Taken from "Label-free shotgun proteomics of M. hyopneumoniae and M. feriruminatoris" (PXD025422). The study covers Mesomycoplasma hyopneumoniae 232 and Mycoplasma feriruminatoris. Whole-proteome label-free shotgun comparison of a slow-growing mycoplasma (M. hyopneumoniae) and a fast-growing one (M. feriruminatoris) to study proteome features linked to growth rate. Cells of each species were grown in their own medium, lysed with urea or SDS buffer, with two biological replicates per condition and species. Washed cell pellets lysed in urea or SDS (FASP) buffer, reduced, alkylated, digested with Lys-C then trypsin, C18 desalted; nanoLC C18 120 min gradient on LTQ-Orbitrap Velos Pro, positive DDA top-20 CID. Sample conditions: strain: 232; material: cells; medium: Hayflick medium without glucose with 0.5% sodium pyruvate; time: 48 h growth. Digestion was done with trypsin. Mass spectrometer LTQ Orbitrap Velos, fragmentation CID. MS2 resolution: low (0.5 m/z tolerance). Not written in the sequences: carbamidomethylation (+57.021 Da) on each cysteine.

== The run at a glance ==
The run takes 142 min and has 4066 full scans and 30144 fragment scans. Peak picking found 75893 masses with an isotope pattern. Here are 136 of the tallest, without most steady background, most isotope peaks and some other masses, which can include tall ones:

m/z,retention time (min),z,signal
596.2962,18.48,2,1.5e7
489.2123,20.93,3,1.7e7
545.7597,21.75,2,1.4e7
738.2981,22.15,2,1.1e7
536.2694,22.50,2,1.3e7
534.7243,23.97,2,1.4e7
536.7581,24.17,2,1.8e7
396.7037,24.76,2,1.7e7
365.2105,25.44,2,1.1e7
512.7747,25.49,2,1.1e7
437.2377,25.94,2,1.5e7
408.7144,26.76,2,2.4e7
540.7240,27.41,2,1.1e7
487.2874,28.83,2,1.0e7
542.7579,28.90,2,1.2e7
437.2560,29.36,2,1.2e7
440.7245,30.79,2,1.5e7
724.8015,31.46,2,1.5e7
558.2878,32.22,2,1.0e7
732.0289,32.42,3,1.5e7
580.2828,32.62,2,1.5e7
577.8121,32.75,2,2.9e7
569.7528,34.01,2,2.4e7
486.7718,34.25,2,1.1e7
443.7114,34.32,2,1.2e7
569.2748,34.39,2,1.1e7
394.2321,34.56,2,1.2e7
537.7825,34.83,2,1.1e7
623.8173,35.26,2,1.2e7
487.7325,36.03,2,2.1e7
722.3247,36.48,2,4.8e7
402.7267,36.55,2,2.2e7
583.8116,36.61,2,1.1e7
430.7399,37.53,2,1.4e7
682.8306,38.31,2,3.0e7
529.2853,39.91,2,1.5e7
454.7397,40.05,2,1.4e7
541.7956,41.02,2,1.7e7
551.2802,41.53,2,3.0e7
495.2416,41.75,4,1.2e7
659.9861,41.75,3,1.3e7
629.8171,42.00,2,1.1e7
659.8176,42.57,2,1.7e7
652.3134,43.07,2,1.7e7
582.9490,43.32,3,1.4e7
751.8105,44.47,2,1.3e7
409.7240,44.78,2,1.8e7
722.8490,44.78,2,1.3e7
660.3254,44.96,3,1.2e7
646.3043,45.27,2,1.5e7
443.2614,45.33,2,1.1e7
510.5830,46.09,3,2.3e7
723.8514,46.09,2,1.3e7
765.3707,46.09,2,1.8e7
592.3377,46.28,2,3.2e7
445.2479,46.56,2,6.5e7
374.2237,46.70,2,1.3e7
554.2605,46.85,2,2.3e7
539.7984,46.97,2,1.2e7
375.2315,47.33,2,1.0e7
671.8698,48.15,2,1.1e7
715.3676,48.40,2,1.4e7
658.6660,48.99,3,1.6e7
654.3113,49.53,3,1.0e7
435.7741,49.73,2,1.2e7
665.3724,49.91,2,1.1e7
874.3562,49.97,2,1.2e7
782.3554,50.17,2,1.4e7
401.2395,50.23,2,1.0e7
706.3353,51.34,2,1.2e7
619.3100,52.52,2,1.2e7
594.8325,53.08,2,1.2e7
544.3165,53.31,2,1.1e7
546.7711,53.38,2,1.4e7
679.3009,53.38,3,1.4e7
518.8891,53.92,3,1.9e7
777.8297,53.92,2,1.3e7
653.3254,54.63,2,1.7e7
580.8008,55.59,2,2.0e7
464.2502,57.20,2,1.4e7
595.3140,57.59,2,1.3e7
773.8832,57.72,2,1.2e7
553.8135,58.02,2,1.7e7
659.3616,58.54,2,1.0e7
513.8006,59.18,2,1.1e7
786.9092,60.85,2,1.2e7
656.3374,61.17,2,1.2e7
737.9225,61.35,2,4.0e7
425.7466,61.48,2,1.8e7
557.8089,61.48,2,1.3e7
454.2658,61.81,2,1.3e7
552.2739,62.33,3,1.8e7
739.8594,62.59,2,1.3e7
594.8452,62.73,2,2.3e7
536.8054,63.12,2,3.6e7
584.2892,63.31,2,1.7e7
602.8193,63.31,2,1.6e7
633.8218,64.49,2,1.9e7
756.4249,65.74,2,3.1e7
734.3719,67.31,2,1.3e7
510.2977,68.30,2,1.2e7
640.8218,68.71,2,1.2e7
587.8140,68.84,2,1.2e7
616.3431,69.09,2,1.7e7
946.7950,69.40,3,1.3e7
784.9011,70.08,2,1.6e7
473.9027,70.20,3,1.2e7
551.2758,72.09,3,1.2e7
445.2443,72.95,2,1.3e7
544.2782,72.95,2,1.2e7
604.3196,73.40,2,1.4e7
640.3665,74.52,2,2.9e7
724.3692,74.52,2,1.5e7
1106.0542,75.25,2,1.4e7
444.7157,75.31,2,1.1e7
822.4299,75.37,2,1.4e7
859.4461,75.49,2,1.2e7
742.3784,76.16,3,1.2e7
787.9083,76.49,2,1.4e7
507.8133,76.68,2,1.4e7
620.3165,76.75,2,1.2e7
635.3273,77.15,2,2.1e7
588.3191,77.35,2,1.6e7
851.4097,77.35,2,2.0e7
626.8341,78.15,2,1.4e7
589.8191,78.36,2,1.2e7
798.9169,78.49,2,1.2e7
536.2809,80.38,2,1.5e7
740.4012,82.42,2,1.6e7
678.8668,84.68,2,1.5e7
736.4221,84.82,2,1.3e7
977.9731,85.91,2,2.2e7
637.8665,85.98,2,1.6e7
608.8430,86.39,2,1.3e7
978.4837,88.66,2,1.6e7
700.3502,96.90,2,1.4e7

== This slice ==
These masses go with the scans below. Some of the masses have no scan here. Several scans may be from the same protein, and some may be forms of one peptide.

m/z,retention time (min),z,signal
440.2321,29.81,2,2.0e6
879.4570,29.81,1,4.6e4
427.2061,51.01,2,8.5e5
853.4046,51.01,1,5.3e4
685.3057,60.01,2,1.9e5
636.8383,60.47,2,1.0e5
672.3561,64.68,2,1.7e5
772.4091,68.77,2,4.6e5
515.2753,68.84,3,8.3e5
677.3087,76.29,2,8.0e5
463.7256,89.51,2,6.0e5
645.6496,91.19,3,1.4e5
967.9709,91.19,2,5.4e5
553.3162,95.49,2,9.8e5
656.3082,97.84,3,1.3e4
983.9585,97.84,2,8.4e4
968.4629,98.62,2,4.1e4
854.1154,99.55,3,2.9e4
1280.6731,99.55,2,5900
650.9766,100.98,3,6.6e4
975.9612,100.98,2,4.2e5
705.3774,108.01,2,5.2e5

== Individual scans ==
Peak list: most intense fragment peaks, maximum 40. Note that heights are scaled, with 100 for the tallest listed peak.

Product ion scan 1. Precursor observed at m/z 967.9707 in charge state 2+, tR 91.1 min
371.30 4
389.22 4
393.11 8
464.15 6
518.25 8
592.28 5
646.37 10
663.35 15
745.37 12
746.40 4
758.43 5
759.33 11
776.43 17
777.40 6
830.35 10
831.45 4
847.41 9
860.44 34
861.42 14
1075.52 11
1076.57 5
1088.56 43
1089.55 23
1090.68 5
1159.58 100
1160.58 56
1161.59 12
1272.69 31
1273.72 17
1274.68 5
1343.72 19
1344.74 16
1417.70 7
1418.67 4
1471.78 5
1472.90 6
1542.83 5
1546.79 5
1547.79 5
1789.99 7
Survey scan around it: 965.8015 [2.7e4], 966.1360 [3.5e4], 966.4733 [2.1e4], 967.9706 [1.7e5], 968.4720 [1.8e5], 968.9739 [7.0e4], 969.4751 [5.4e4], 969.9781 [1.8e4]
Top hit: NDYAQAIAEVDNIEEIK, probability 99%
Annotation:
389.22: y3 +EIK
518.25: y4 +E
745.37: y6 +NI
860.44: y7 +D
1088.56: y9 +EV
1159.58: y10 +A
1272.69: y11 +I
1343.72: y12 +A
1471.78: y13 +Q
1542.83: y14 +A
393.11: b3 +NDY
464.15: b4 +A
592.28: b5 +Q
663.35: b6 +A
776.43: b7 +I
847.41: b8 +A
1075.52: b10 +EV
1417.70: b13 +DNI
1546.79: b14 +E
371.30: y3-H2O
646.37: b6-NH3
758.43: b7-H2O
759.33: b7-NH3
830.35: b8-NH3
746.40: y6 13C
777.40: b7 13C
831.45: b8-NH3 13C
861.42: y7 13C
1076.57: b10 13C
1089.55: y9 13C
1160.58: y10 13C
1273.72: y11 13C
1344.74: y12 13C
1418.67: b13 13C
1472.90: y13 13C
1547.79: b14 13C

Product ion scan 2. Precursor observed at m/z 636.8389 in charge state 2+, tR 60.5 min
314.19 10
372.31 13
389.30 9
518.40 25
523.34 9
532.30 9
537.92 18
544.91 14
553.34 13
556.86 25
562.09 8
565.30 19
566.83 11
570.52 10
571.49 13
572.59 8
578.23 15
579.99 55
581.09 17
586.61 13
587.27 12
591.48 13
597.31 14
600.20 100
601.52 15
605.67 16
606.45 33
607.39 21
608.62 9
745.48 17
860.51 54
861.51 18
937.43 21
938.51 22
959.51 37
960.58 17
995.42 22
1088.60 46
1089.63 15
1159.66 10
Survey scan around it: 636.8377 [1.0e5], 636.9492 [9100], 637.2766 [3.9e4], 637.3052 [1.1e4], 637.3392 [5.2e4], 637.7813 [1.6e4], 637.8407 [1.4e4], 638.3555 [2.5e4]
Relative to scan 1, this peptide measures about 662.26 Da lighter. Shared peaks include scan 1's y3, y4, y6, y7, y9 and y10.
Top hit: IAEVDNIEEIK, probability 99%
Annotation:
389.30: y3 +EIK
518.40: y4 +E
745.48: y6 +NI
860.51: y7 +D
959.51: y8 +V
1088.60: y9 +E
544.91: y9 2+
1159.66: y10 +A
314.19: b3 +IAE
372.31: y3-NH3
861.51: y7 13C
960.58: y8 13C
1089.63: y9 13C

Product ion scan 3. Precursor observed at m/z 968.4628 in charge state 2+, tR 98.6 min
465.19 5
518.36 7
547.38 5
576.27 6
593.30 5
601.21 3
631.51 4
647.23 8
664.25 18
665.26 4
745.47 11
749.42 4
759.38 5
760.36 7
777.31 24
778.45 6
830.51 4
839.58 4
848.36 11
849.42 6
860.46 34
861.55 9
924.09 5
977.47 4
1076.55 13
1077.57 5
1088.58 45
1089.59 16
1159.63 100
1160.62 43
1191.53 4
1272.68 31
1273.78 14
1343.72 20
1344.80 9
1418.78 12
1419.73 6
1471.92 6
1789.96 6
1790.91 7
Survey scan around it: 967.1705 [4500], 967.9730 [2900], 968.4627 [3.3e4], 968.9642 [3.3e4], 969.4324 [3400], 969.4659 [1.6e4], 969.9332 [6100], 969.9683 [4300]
Relative to scan 1, this peptide measures about 0.98 Da heavier. Shared peaks include scan 1's y4, y6, y7, y9, y10, y11, y12 and y13.
Top hit: N[Deamidated]DYAQAIAEVDNIEEIK, probability 95%
Annotation:
518.36: y4
631.51: y5 +I
745.47: y6 +N
860.46: y7 +D
1088.58: y9 +EV
1159.63: y10 +A
1272.68: y11 +I
1343.72: y12 +A
1471.92: y13 +Q
465.19: b4
593.30: b5 +Q
664.25: b6 +A
777.31: b7 +I
848.36: b8 +A
977.47: b9 +E
1076.55: b10 +V
1191.53: b11 +D
1418.78: b13 +NI
1789.96: b16 +EEI
576.27: b5-NH3
647.23: b6-NH3
759.38: b7-H2O
760.36: b7-NH3
830.51: b8-H2O
749.42: a7
665.26: b6 13C
778.45: b7 13C
849.42: b8 13C
861.55: y7 13C
1077.57: b10 13C
1089.59: y9 13C
1160.62: y10 13C
1273.78: y11 13C
1344.80: y12 13C
1419.73: b13 13C
1790.91: b16 13C

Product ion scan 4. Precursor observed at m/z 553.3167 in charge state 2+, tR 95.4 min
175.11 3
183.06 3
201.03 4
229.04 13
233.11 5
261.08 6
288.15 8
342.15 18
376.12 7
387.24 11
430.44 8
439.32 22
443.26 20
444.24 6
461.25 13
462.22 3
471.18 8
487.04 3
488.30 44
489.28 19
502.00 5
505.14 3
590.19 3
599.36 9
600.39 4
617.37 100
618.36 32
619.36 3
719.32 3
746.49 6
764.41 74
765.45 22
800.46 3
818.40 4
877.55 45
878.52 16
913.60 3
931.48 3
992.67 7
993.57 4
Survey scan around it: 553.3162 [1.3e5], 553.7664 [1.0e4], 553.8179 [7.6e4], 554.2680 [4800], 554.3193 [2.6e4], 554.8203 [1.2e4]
Top hit: LDLFETVLR, probability 99%
Annotation:
175.11: y1 +R
288.15: y2 +L
387.24: y3 +V
488.30: y4 +T
617.37: y5 +E
764.41: y6 +F
877.55: y7 +L
439.32: y7 2+
992.67: y8 +D
229.04: b2 +LD
342.15: b3 +L
489.28: b4 +F
719.32: b6 +ET
818.40: b7 +V
931.48: b8 +L
599.36: y5-H2O
746.49: y6-H2O
471.18: b4-H2O
800.46: b7-H2O
913.60: b8-H2O
201.03: a2
461.25: a4
765.45: y6 13C
878.52: y7 13C
993.57: y8 13C

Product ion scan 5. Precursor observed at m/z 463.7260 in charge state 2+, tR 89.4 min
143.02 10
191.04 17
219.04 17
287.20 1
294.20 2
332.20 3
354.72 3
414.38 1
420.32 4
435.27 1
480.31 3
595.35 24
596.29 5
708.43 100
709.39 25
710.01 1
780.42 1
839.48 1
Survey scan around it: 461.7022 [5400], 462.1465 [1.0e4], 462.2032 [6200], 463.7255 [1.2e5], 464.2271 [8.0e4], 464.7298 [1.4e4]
Top hit: SMIDWFK, probability 99%
Annotation:
294.20: y2 +FK
480.31: y3 +W
595.35: y4 +D
708.43: y5 +I
354.72: y5 2+
839.48: y6 +M
420.32: y6 2+
219.04: b2 +SM
332.20: b3 +I
780.42: b6 +DWF
191.04: a2
596.29: y4 13C
709.39: y5 13C

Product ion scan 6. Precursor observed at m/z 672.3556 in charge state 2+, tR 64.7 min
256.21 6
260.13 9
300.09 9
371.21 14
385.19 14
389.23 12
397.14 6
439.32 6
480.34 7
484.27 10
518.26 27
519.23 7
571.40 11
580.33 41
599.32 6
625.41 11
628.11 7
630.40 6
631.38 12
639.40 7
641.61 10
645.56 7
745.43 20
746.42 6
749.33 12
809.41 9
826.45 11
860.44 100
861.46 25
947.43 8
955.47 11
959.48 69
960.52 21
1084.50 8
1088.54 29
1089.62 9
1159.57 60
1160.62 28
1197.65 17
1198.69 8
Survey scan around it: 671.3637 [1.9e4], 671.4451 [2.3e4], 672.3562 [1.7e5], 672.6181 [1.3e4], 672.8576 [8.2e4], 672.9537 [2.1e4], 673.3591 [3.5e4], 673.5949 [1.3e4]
Relative to scan 2, the neutral mass is about 71.03 Da heavier. Shared peaks include scan 2's y3, y4, y6, y7, y8, y9 and y10. Shifted by that mass, divided by the ion's charge: that scan's b3 to 385.19 (b4 here), y9 2+ to 580.33 (y10 2+ here).
Top hit: AIAEVDNIEEIK, probability 99%
Annotation:
260.13: y2 +IK
389.23: y3 +E
518.26: y4 +E
631.38: y5 +I
745.43: y6 +N
860.44: y7 +D
959.48: y8 +V
480.34: y8 2+
1088.54: y9 +E
1159.57: y10 +A
580.33: y10 2+
256.21: b3 +AIA
385.19: b4 +E
484.27: b5 +V
599.32: b6 +D
826.45: b8 +NI
955.47: b9 +E
1084.50: b10 +E
1197.65: b11 +I
371.21: y3-H2O
809.41: b8-NH3
519.23: y4 13C
746.42: y6 13C
861.46: y7 13C
960.52: y8 13C
1089.62: y9 13C
1160.62: y10 13C
1198.69: b11 13C

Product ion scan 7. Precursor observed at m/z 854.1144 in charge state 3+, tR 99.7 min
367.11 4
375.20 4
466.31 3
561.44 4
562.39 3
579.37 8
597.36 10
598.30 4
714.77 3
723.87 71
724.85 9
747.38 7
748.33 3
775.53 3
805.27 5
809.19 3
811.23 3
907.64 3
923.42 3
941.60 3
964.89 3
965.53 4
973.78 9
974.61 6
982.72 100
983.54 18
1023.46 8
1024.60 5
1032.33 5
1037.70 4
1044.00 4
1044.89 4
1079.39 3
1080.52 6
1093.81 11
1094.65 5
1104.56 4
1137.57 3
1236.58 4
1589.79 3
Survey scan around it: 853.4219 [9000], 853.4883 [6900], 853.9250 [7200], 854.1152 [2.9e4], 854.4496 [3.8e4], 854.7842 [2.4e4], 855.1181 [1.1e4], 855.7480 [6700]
Top hit: LSSPLVPETINGDTIYICLVNNK, probability 90%
Annotation:
375.20: y3 +NNK
747.38: y6 +CLV
1023.46: y8 +YI
982.72: y17 2+
1137.57: y20 2+ +PLV
597.36: b6
1037.70: b10
907.64: b17 2+
1044.00: b19 2+ +CL
1093.81: b20 2+ +V
973.78: y17-H2O 2+
367.11: b4-H2O
579.37: b6-H2O
598.30: b6 13C
748.33: y6 13C
1024.60: y8 13C

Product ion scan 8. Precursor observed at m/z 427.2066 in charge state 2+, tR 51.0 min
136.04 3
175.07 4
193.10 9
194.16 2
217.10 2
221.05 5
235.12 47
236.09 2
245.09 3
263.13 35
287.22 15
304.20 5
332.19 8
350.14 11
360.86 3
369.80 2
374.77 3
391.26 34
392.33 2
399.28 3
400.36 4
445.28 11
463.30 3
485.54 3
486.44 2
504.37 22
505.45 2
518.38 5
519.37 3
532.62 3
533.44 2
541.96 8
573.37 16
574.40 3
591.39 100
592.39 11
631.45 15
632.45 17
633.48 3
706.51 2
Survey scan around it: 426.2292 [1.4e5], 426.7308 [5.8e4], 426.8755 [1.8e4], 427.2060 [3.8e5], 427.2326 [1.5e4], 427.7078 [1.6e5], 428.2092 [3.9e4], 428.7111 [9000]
Top hit: DFSLSER, probability 99%
Annotation:
175.07: y1 +R
304.20: y2 +E
391.26: y3 +S
504.37: y4 +L
591.39: y5 +S
369.80: y6 2+ +F
263.13: b2 +DF
350.14: b3 +S
463.30: b4 +L
573.37: y5-H2O
245.09: b2-H2O
332.19: b3-H2O
445.28: b4-H2O
235.12: a2
287.22: y2-NH3 or y5-H2O 2+
392.33: y3 13C
505.45: y4 13C
592.39: y5 13C

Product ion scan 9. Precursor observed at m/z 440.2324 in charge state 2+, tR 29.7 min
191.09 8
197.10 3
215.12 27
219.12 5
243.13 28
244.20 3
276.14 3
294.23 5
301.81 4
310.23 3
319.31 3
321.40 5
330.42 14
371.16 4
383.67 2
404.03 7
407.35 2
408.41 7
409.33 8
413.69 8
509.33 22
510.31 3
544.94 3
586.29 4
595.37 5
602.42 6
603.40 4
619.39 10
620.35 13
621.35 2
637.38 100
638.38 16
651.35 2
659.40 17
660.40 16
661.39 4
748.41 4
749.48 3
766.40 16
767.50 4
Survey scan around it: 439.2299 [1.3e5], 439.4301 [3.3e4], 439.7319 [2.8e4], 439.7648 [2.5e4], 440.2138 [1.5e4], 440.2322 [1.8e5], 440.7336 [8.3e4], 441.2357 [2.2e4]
Top hit: LEQTNFK, probability 99%
Annotation:
294.23: y2 +FK
408.41: y3 +N
509.33: y4 +T
637.38: y5 +Q
319.31: y5 2+
766.40: y6 +E
243.13: b2 +LE
371.16: b3 +Q
586.29: b5 +TN
276.14: y2-H2O
619.39: y5-H2O
620.35: y5-NH3
748.41: y6-H2O
215.12: a2
510.31: y4 13C
621.35: y5-NH3 13C
638.38: y5 13C
767.50: y6 13C

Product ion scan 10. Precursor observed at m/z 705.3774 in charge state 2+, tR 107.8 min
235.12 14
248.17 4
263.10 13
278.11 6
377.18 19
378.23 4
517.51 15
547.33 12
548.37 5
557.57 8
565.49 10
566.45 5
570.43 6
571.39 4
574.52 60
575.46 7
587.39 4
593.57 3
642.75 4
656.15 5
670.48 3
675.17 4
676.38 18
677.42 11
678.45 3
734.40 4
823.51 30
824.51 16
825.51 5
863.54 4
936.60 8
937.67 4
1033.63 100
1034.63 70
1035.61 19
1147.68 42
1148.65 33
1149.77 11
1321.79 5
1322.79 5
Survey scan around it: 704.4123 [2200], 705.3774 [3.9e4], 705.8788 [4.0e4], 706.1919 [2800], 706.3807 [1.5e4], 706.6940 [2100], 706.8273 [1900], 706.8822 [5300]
Top hit: VYNPLFEWITK, probability 99%
Annotation:
248.17: y2 +TK
547.33: y4 +WI
676.38: y5 +E
823.51: y6 +F
936.60: y7 +L
1033.63: y8 +P
517.51: y8 2+
1147.68: y9 +N
574.52: y9 2+
656.15: y10 2+ +Y
263.10: b2 +VY
377.18: b3 +N
587.39: b5 +PL
734.40: b6 +F
863.54: b7 +E
565.49: y9-H2O 2+
570.43: b5-NH3
235.12: a2
378.23: b3 13C
548.37: y4 13C
824.51: y6 13C
937.67: y7 13C
1034.63: y8 13C
1148.65: y9 13C

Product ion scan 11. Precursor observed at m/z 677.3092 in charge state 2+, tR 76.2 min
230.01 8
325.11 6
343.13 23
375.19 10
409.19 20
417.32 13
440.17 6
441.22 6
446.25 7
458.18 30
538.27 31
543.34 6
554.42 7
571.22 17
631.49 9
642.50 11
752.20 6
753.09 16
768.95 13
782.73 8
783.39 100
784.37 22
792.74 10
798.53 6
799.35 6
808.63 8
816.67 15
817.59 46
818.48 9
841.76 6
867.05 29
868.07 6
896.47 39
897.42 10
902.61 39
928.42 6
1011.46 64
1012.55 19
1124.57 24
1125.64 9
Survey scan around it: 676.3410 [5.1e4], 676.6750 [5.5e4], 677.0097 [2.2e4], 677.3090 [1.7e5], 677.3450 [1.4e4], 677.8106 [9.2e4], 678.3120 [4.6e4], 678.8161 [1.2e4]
Top hit: NDLDINMESFR, probability 99%
Annotation:
409.19: y3 +SFR
538.27: y4 +E
783.39: y6 +NM
896.47: y7 +I
1011.46: y8 +D
1124.57: y9 +L
230.01: b2 +ND
343.13: b3 +L
458.18: b4 +D
571.22: b5 +I
325.11: b3-H2O
440.17: b4-H2O
441.22: b4-NH3
798.53: b7-H2O
928.42: b8-NH3
543.34: a5
784.37: y6 13C
897.42: y7 13C
1012.55: y8 13C
1125.64: y9 13C

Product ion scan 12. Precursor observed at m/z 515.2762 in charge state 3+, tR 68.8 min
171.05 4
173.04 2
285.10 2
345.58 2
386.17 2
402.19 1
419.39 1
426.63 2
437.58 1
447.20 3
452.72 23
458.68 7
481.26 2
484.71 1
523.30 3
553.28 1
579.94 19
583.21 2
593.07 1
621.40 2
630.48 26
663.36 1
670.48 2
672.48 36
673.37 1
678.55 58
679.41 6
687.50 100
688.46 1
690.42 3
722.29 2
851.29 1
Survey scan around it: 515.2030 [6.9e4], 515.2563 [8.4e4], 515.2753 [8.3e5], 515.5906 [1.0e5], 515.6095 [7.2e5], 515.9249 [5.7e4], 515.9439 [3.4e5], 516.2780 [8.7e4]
Top hit: GLNTIEIIHEYNK, probability 99%
Annotation:
523.30: y8 2+
579.94: y9 2+ +I
630.48: y10 2+ +T
687.50: y11 2+ +N
171.05: b2 +GL
386.17: b4 +NT
621.40: y10-H2O 2+
678.55: y11-H2O 2+
452.72: y11-H2O 3+
481.26: b5-H2O

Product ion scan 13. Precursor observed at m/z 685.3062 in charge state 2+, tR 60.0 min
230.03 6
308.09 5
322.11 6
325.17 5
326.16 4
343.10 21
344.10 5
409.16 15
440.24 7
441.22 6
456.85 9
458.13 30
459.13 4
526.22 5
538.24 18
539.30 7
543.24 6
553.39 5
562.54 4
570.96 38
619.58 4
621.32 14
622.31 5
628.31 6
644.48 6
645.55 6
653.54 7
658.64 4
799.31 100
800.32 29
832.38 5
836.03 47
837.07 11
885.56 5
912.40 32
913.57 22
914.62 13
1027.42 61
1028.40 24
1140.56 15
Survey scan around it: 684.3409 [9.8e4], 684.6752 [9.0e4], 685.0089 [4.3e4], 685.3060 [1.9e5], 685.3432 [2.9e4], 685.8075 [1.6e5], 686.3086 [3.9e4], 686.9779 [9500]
Against scan 11, the neutral mass is about 15.99 Da heavier. The peaks in common include that scan's b2, b3, b4, y3 and y4. Moved by the same mass: that scan's y6 to 799.31, y7 to 912.40, y8 to 1027.42, y9 to 1140.56.
Top hit: NDLDINM[Oxidation]ESFR, probability 99%
Annotation:
322.11: y2 +FR
409.16: y3 +S
538.24: y4 +E
799.31: y6 +NM[Oxidation]
912.40: y7 +I
456.85: y7 2+
1027.42: y8 +D
1140.56: y9 +L
570.96: y9 2+
628.31: y10 2+ +D
230.03: b2 +ND
343.10: b3 +L
458.13: b4 +D
832.38: b7 +INM[Oxidation]
325.17: b3-H2O
440.24: b4-H2O
543.24: a5
459.13: b4 13C
539.30: y4 13C
800.32: y6 13C
913.57: y7 13C
1028.40: y8 13C

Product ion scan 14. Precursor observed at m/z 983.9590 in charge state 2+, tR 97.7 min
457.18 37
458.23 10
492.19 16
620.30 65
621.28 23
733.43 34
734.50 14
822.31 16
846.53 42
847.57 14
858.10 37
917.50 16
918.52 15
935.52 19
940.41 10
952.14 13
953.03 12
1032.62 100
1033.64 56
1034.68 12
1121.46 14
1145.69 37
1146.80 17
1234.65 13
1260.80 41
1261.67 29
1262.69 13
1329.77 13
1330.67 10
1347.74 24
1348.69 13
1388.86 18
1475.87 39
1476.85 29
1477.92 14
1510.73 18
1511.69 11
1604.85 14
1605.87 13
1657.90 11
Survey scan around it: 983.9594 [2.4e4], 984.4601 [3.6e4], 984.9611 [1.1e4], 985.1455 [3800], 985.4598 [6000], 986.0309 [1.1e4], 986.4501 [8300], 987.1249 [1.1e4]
Top hit: SM[Oxidation]QESQDLGELLYFYK, probability 99%
Annotation:
457.18: y3 +FYK
620.30: y4 +Y
733.43: y5 +L
846.53: y6 +L
1032.62: y8 +GE
1145.69: y9 +L
1260.80: y10 +D
1388.86: y11 +Q
1475.87: y12 +S
1604.85: y13 +E
940.41: y15 2+ +M[Oxidation]Q
492.19: b4
822.31: b7 +SQD
935.52: b8 +L
1121.46: b10 +GE
1234.65: b11 +L
1347.74: b12 +L
1510.73: b13 +Y
1657.90: b14 +F
858.10: y14-H2O 2+
917.50: b8-H2O
458.23: y3 13C
621.28: y4 13C
734.50: y5 13C
847.57: y6 13C
1033.64: y8 13C
1146.80: y9 13C
1261.67: y10 13C
1348.69: b12 13C
1476.85: y12 13C
1511.69: b13 13C
1605.87: y13 13C

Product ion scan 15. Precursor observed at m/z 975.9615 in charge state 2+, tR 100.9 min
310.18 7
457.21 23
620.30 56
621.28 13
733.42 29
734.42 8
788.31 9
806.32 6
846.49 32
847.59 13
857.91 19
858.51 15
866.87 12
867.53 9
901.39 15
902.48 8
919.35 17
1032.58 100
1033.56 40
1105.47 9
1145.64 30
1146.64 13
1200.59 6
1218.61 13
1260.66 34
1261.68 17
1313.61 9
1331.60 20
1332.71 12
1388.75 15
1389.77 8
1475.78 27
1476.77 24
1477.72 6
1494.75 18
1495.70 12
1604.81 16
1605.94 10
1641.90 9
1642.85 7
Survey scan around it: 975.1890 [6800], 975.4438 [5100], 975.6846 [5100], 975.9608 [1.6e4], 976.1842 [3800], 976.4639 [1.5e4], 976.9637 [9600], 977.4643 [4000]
Relative to scan 14, this peptide measures about 15.99 Da lighter. Recurring here: that scan's y5, y6, y8, y9, y10, y11, y12 and y13. Moved by the same mass: that scan's b7 to 806.32, b8 to 919.35, b10 to 1105.47, b11 to 1218.61, b12 to 1331.60.
Top hit: SMQESQDLGELLYFYK, probability 99%
Annotation:
310.18: y2 +YK
457.21: y3 +F
620.30: y4 +Y
733.42: y5 +L
846.49: y6 +L
1032.58: y8 +GE
1145.64: y9 +L
1260.66: y10 +D
1388.75: y11 +Q
1475.78: y12 +S
1604.81: y13 +E
866.87: y14 2+ +Q
806.32: b7
919.35: b8 +L
1105.47: b10 +GE
1218.61: b11 +L
1331.60: b12 +L
1494.75: b13 +Y
1641.90: b14 +F
857.91: y14-H2O 2+
788.31: b7-H2O
901.39: b8-H2O
1200.59: b11-H2O
1313.61: b12-H2O
621.28: y4 13C
734.42: y5 13C
847.59: y6 13C
1033.56: y8 13C
1146.64: y9 13C
1261.68: y10 13C
1332.71: b12 13C
1389.77: y11 13C
1476.77: y12 13C
1495.70: b13 13C
1605.94: y13 13C
1642.85: b14 13C

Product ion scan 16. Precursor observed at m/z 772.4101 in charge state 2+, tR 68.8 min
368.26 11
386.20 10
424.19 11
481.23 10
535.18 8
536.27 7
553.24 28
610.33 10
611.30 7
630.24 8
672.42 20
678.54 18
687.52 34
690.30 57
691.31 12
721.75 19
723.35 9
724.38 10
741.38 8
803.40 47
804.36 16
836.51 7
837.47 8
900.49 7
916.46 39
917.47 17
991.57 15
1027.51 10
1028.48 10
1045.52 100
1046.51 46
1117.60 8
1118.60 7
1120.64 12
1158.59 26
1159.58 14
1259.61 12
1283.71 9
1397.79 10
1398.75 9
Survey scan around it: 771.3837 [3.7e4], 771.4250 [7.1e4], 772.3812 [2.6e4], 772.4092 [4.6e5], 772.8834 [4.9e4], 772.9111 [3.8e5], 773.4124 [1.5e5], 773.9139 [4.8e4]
The same neutral mass as scan 12, at another charge and at about the same time. Shared peaks include scan 12's b4, y10 2+ and y11 2+.
Top hit: GLNTIEIIHEYNK, probability 99%
Annotation:
424.19: y3 +YNK
553.24: y4 +E
690.30: y5 +H
803.40: y6 +I
916.46: y7 +I
1045.52: y8 +E
1158.59: y9 +I
1259.61: y10 +T
630.24: y10 2+
687.52: y11 2+ +N
386.20: b4
741.38: b7 +IEI
991.57: b9 +IH
1120.64: b10 +E
1283.71: b11 +Y
1397.79: b12 +N
535.18: y4-H2O
1027.51: y8-H2O
678.54: y11-H2O 2+
368.26: b4-H2O
481.23: b5-H2O
610.33: b6-H2O
723.35: b7-H2O
724.38: b7-NH3
836.51: b8-H2O
837.47: b8-NH3
691.31: y5 13C
804.36: y6 13C
917.47: y7 13C
1046.51: y8 13C
1159.58: y9 13C
1398.75: b12 13C

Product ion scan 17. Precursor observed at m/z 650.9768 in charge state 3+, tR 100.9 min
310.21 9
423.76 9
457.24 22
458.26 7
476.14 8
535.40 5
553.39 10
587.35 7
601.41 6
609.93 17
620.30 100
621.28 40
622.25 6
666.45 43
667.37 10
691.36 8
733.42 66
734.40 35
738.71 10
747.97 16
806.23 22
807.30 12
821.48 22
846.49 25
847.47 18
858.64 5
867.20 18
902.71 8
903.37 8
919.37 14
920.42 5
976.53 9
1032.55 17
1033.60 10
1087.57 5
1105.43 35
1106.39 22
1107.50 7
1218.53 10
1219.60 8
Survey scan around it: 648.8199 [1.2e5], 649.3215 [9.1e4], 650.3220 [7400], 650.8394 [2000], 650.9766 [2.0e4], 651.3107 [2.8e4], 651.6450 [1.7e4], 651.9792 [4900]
Same neutral mass as scan 15, in a different charge state and at about the same time. The peaks in common include scan 15's b11, y2, y3, y4, y5, y6, y8 and y14 2+.
Top hit: SMQESQDLGELLYFYK, probability 99%
Annotation:
310.21: y2 +YK
457.24: y3 +F
620.30: y4 +Y
733.42: y5 +L
846.49: y6 +L
423.76: y6 2+
1032.55: y8 +GE
867.20: y14 2+
476.14: b4
691.36: b6 +SQ
806.23: b7 +D
919.37: b8 +L
976.53: b9 +G
1105.43: b10 +E
553.39: b10 2+
1218.53: b11 +L
609.93: b11 2+
666.45: b12 2+ +L
747.97: b13 2+ +Y
821.48: b14 2+ +F
902.71: b15 2+ +Y
1087.57: b10-H2O
738.71: y12 2+ or b13-H2O 2+
621.28: y4 13C
734.40: y5 13C
807.30: b7 13C
920.42: b8 13C
1033.60: y8 13C
1106.39: b10 13C
1219.60: b11 13C

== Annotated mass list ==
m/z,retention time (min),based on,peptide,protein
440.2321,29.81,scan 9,LEQTNFK,mhp313
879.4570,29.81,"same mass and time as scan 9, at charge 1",LEQTNFK,mhp313
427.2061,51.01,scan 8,DFSLSER,mhp313
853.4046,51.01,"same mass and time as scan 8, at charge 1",DFSLSER,mhp313
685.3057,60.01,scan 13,NDLDINM[Oxidation]ESFR,mhp313
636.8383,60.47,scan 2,IAEVDNIEEIK,mhp313
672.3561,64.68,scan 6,AIAEVDNIEEIK,mhp313
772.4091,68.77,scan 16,GLNTIEIIHEYNK,mhp313
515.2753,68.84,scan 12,GLNTIEIIHEYNK,mhp313
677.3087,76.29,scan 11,NDLDINMESFR,mhp313
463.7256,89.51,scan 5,SMIDWFK,mhp313
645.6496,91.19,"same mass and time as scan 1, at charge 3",NDYAQAIAEVDNIEEIK,mhp313
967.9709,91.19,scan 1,NDYAQAIAEVDNIEEIK,mhp313
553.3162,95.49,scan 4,LDLFETVLR,mhp313
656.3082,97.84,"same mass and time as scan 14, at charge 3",SM[Oxidation]QESQDLGELLYFYK,mhp313
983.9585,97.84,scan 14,SM[Oxidation]QESQDLGELLYFYK,mhp313
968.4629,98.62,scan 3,N[Deamidated]DYAQAIAEVDNIEEIK,mhp313
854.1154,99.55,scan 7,LSSPLVPETINGDTIYICLVNNK,mhp313
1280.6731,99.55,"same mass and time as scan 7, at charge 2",LSSPLVPETINGDTIYICLVNNK,mhp313
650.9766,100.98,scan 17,SMQESQDLGELLYFYK,mhp313
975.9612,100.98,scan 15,SMQESQDLGELLYFYK,mhp313
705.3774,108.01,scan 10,VYNPLFEWITK,mhp313

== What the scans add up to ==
- Scans 1, 2, 3, 4, 5, 6, 7, 8, 9, 10, 11, 12, 13, 14, 15, 16 and 17: 12 peptides of Uncharacterized protein (mhp313, Q600Z0, Mesomycoplasma hyopneumoniae). These scans cover residues 172-188, 206-214, 225-235, 242-277, 283-303, 305-315 and 320-335 of its 360 residues.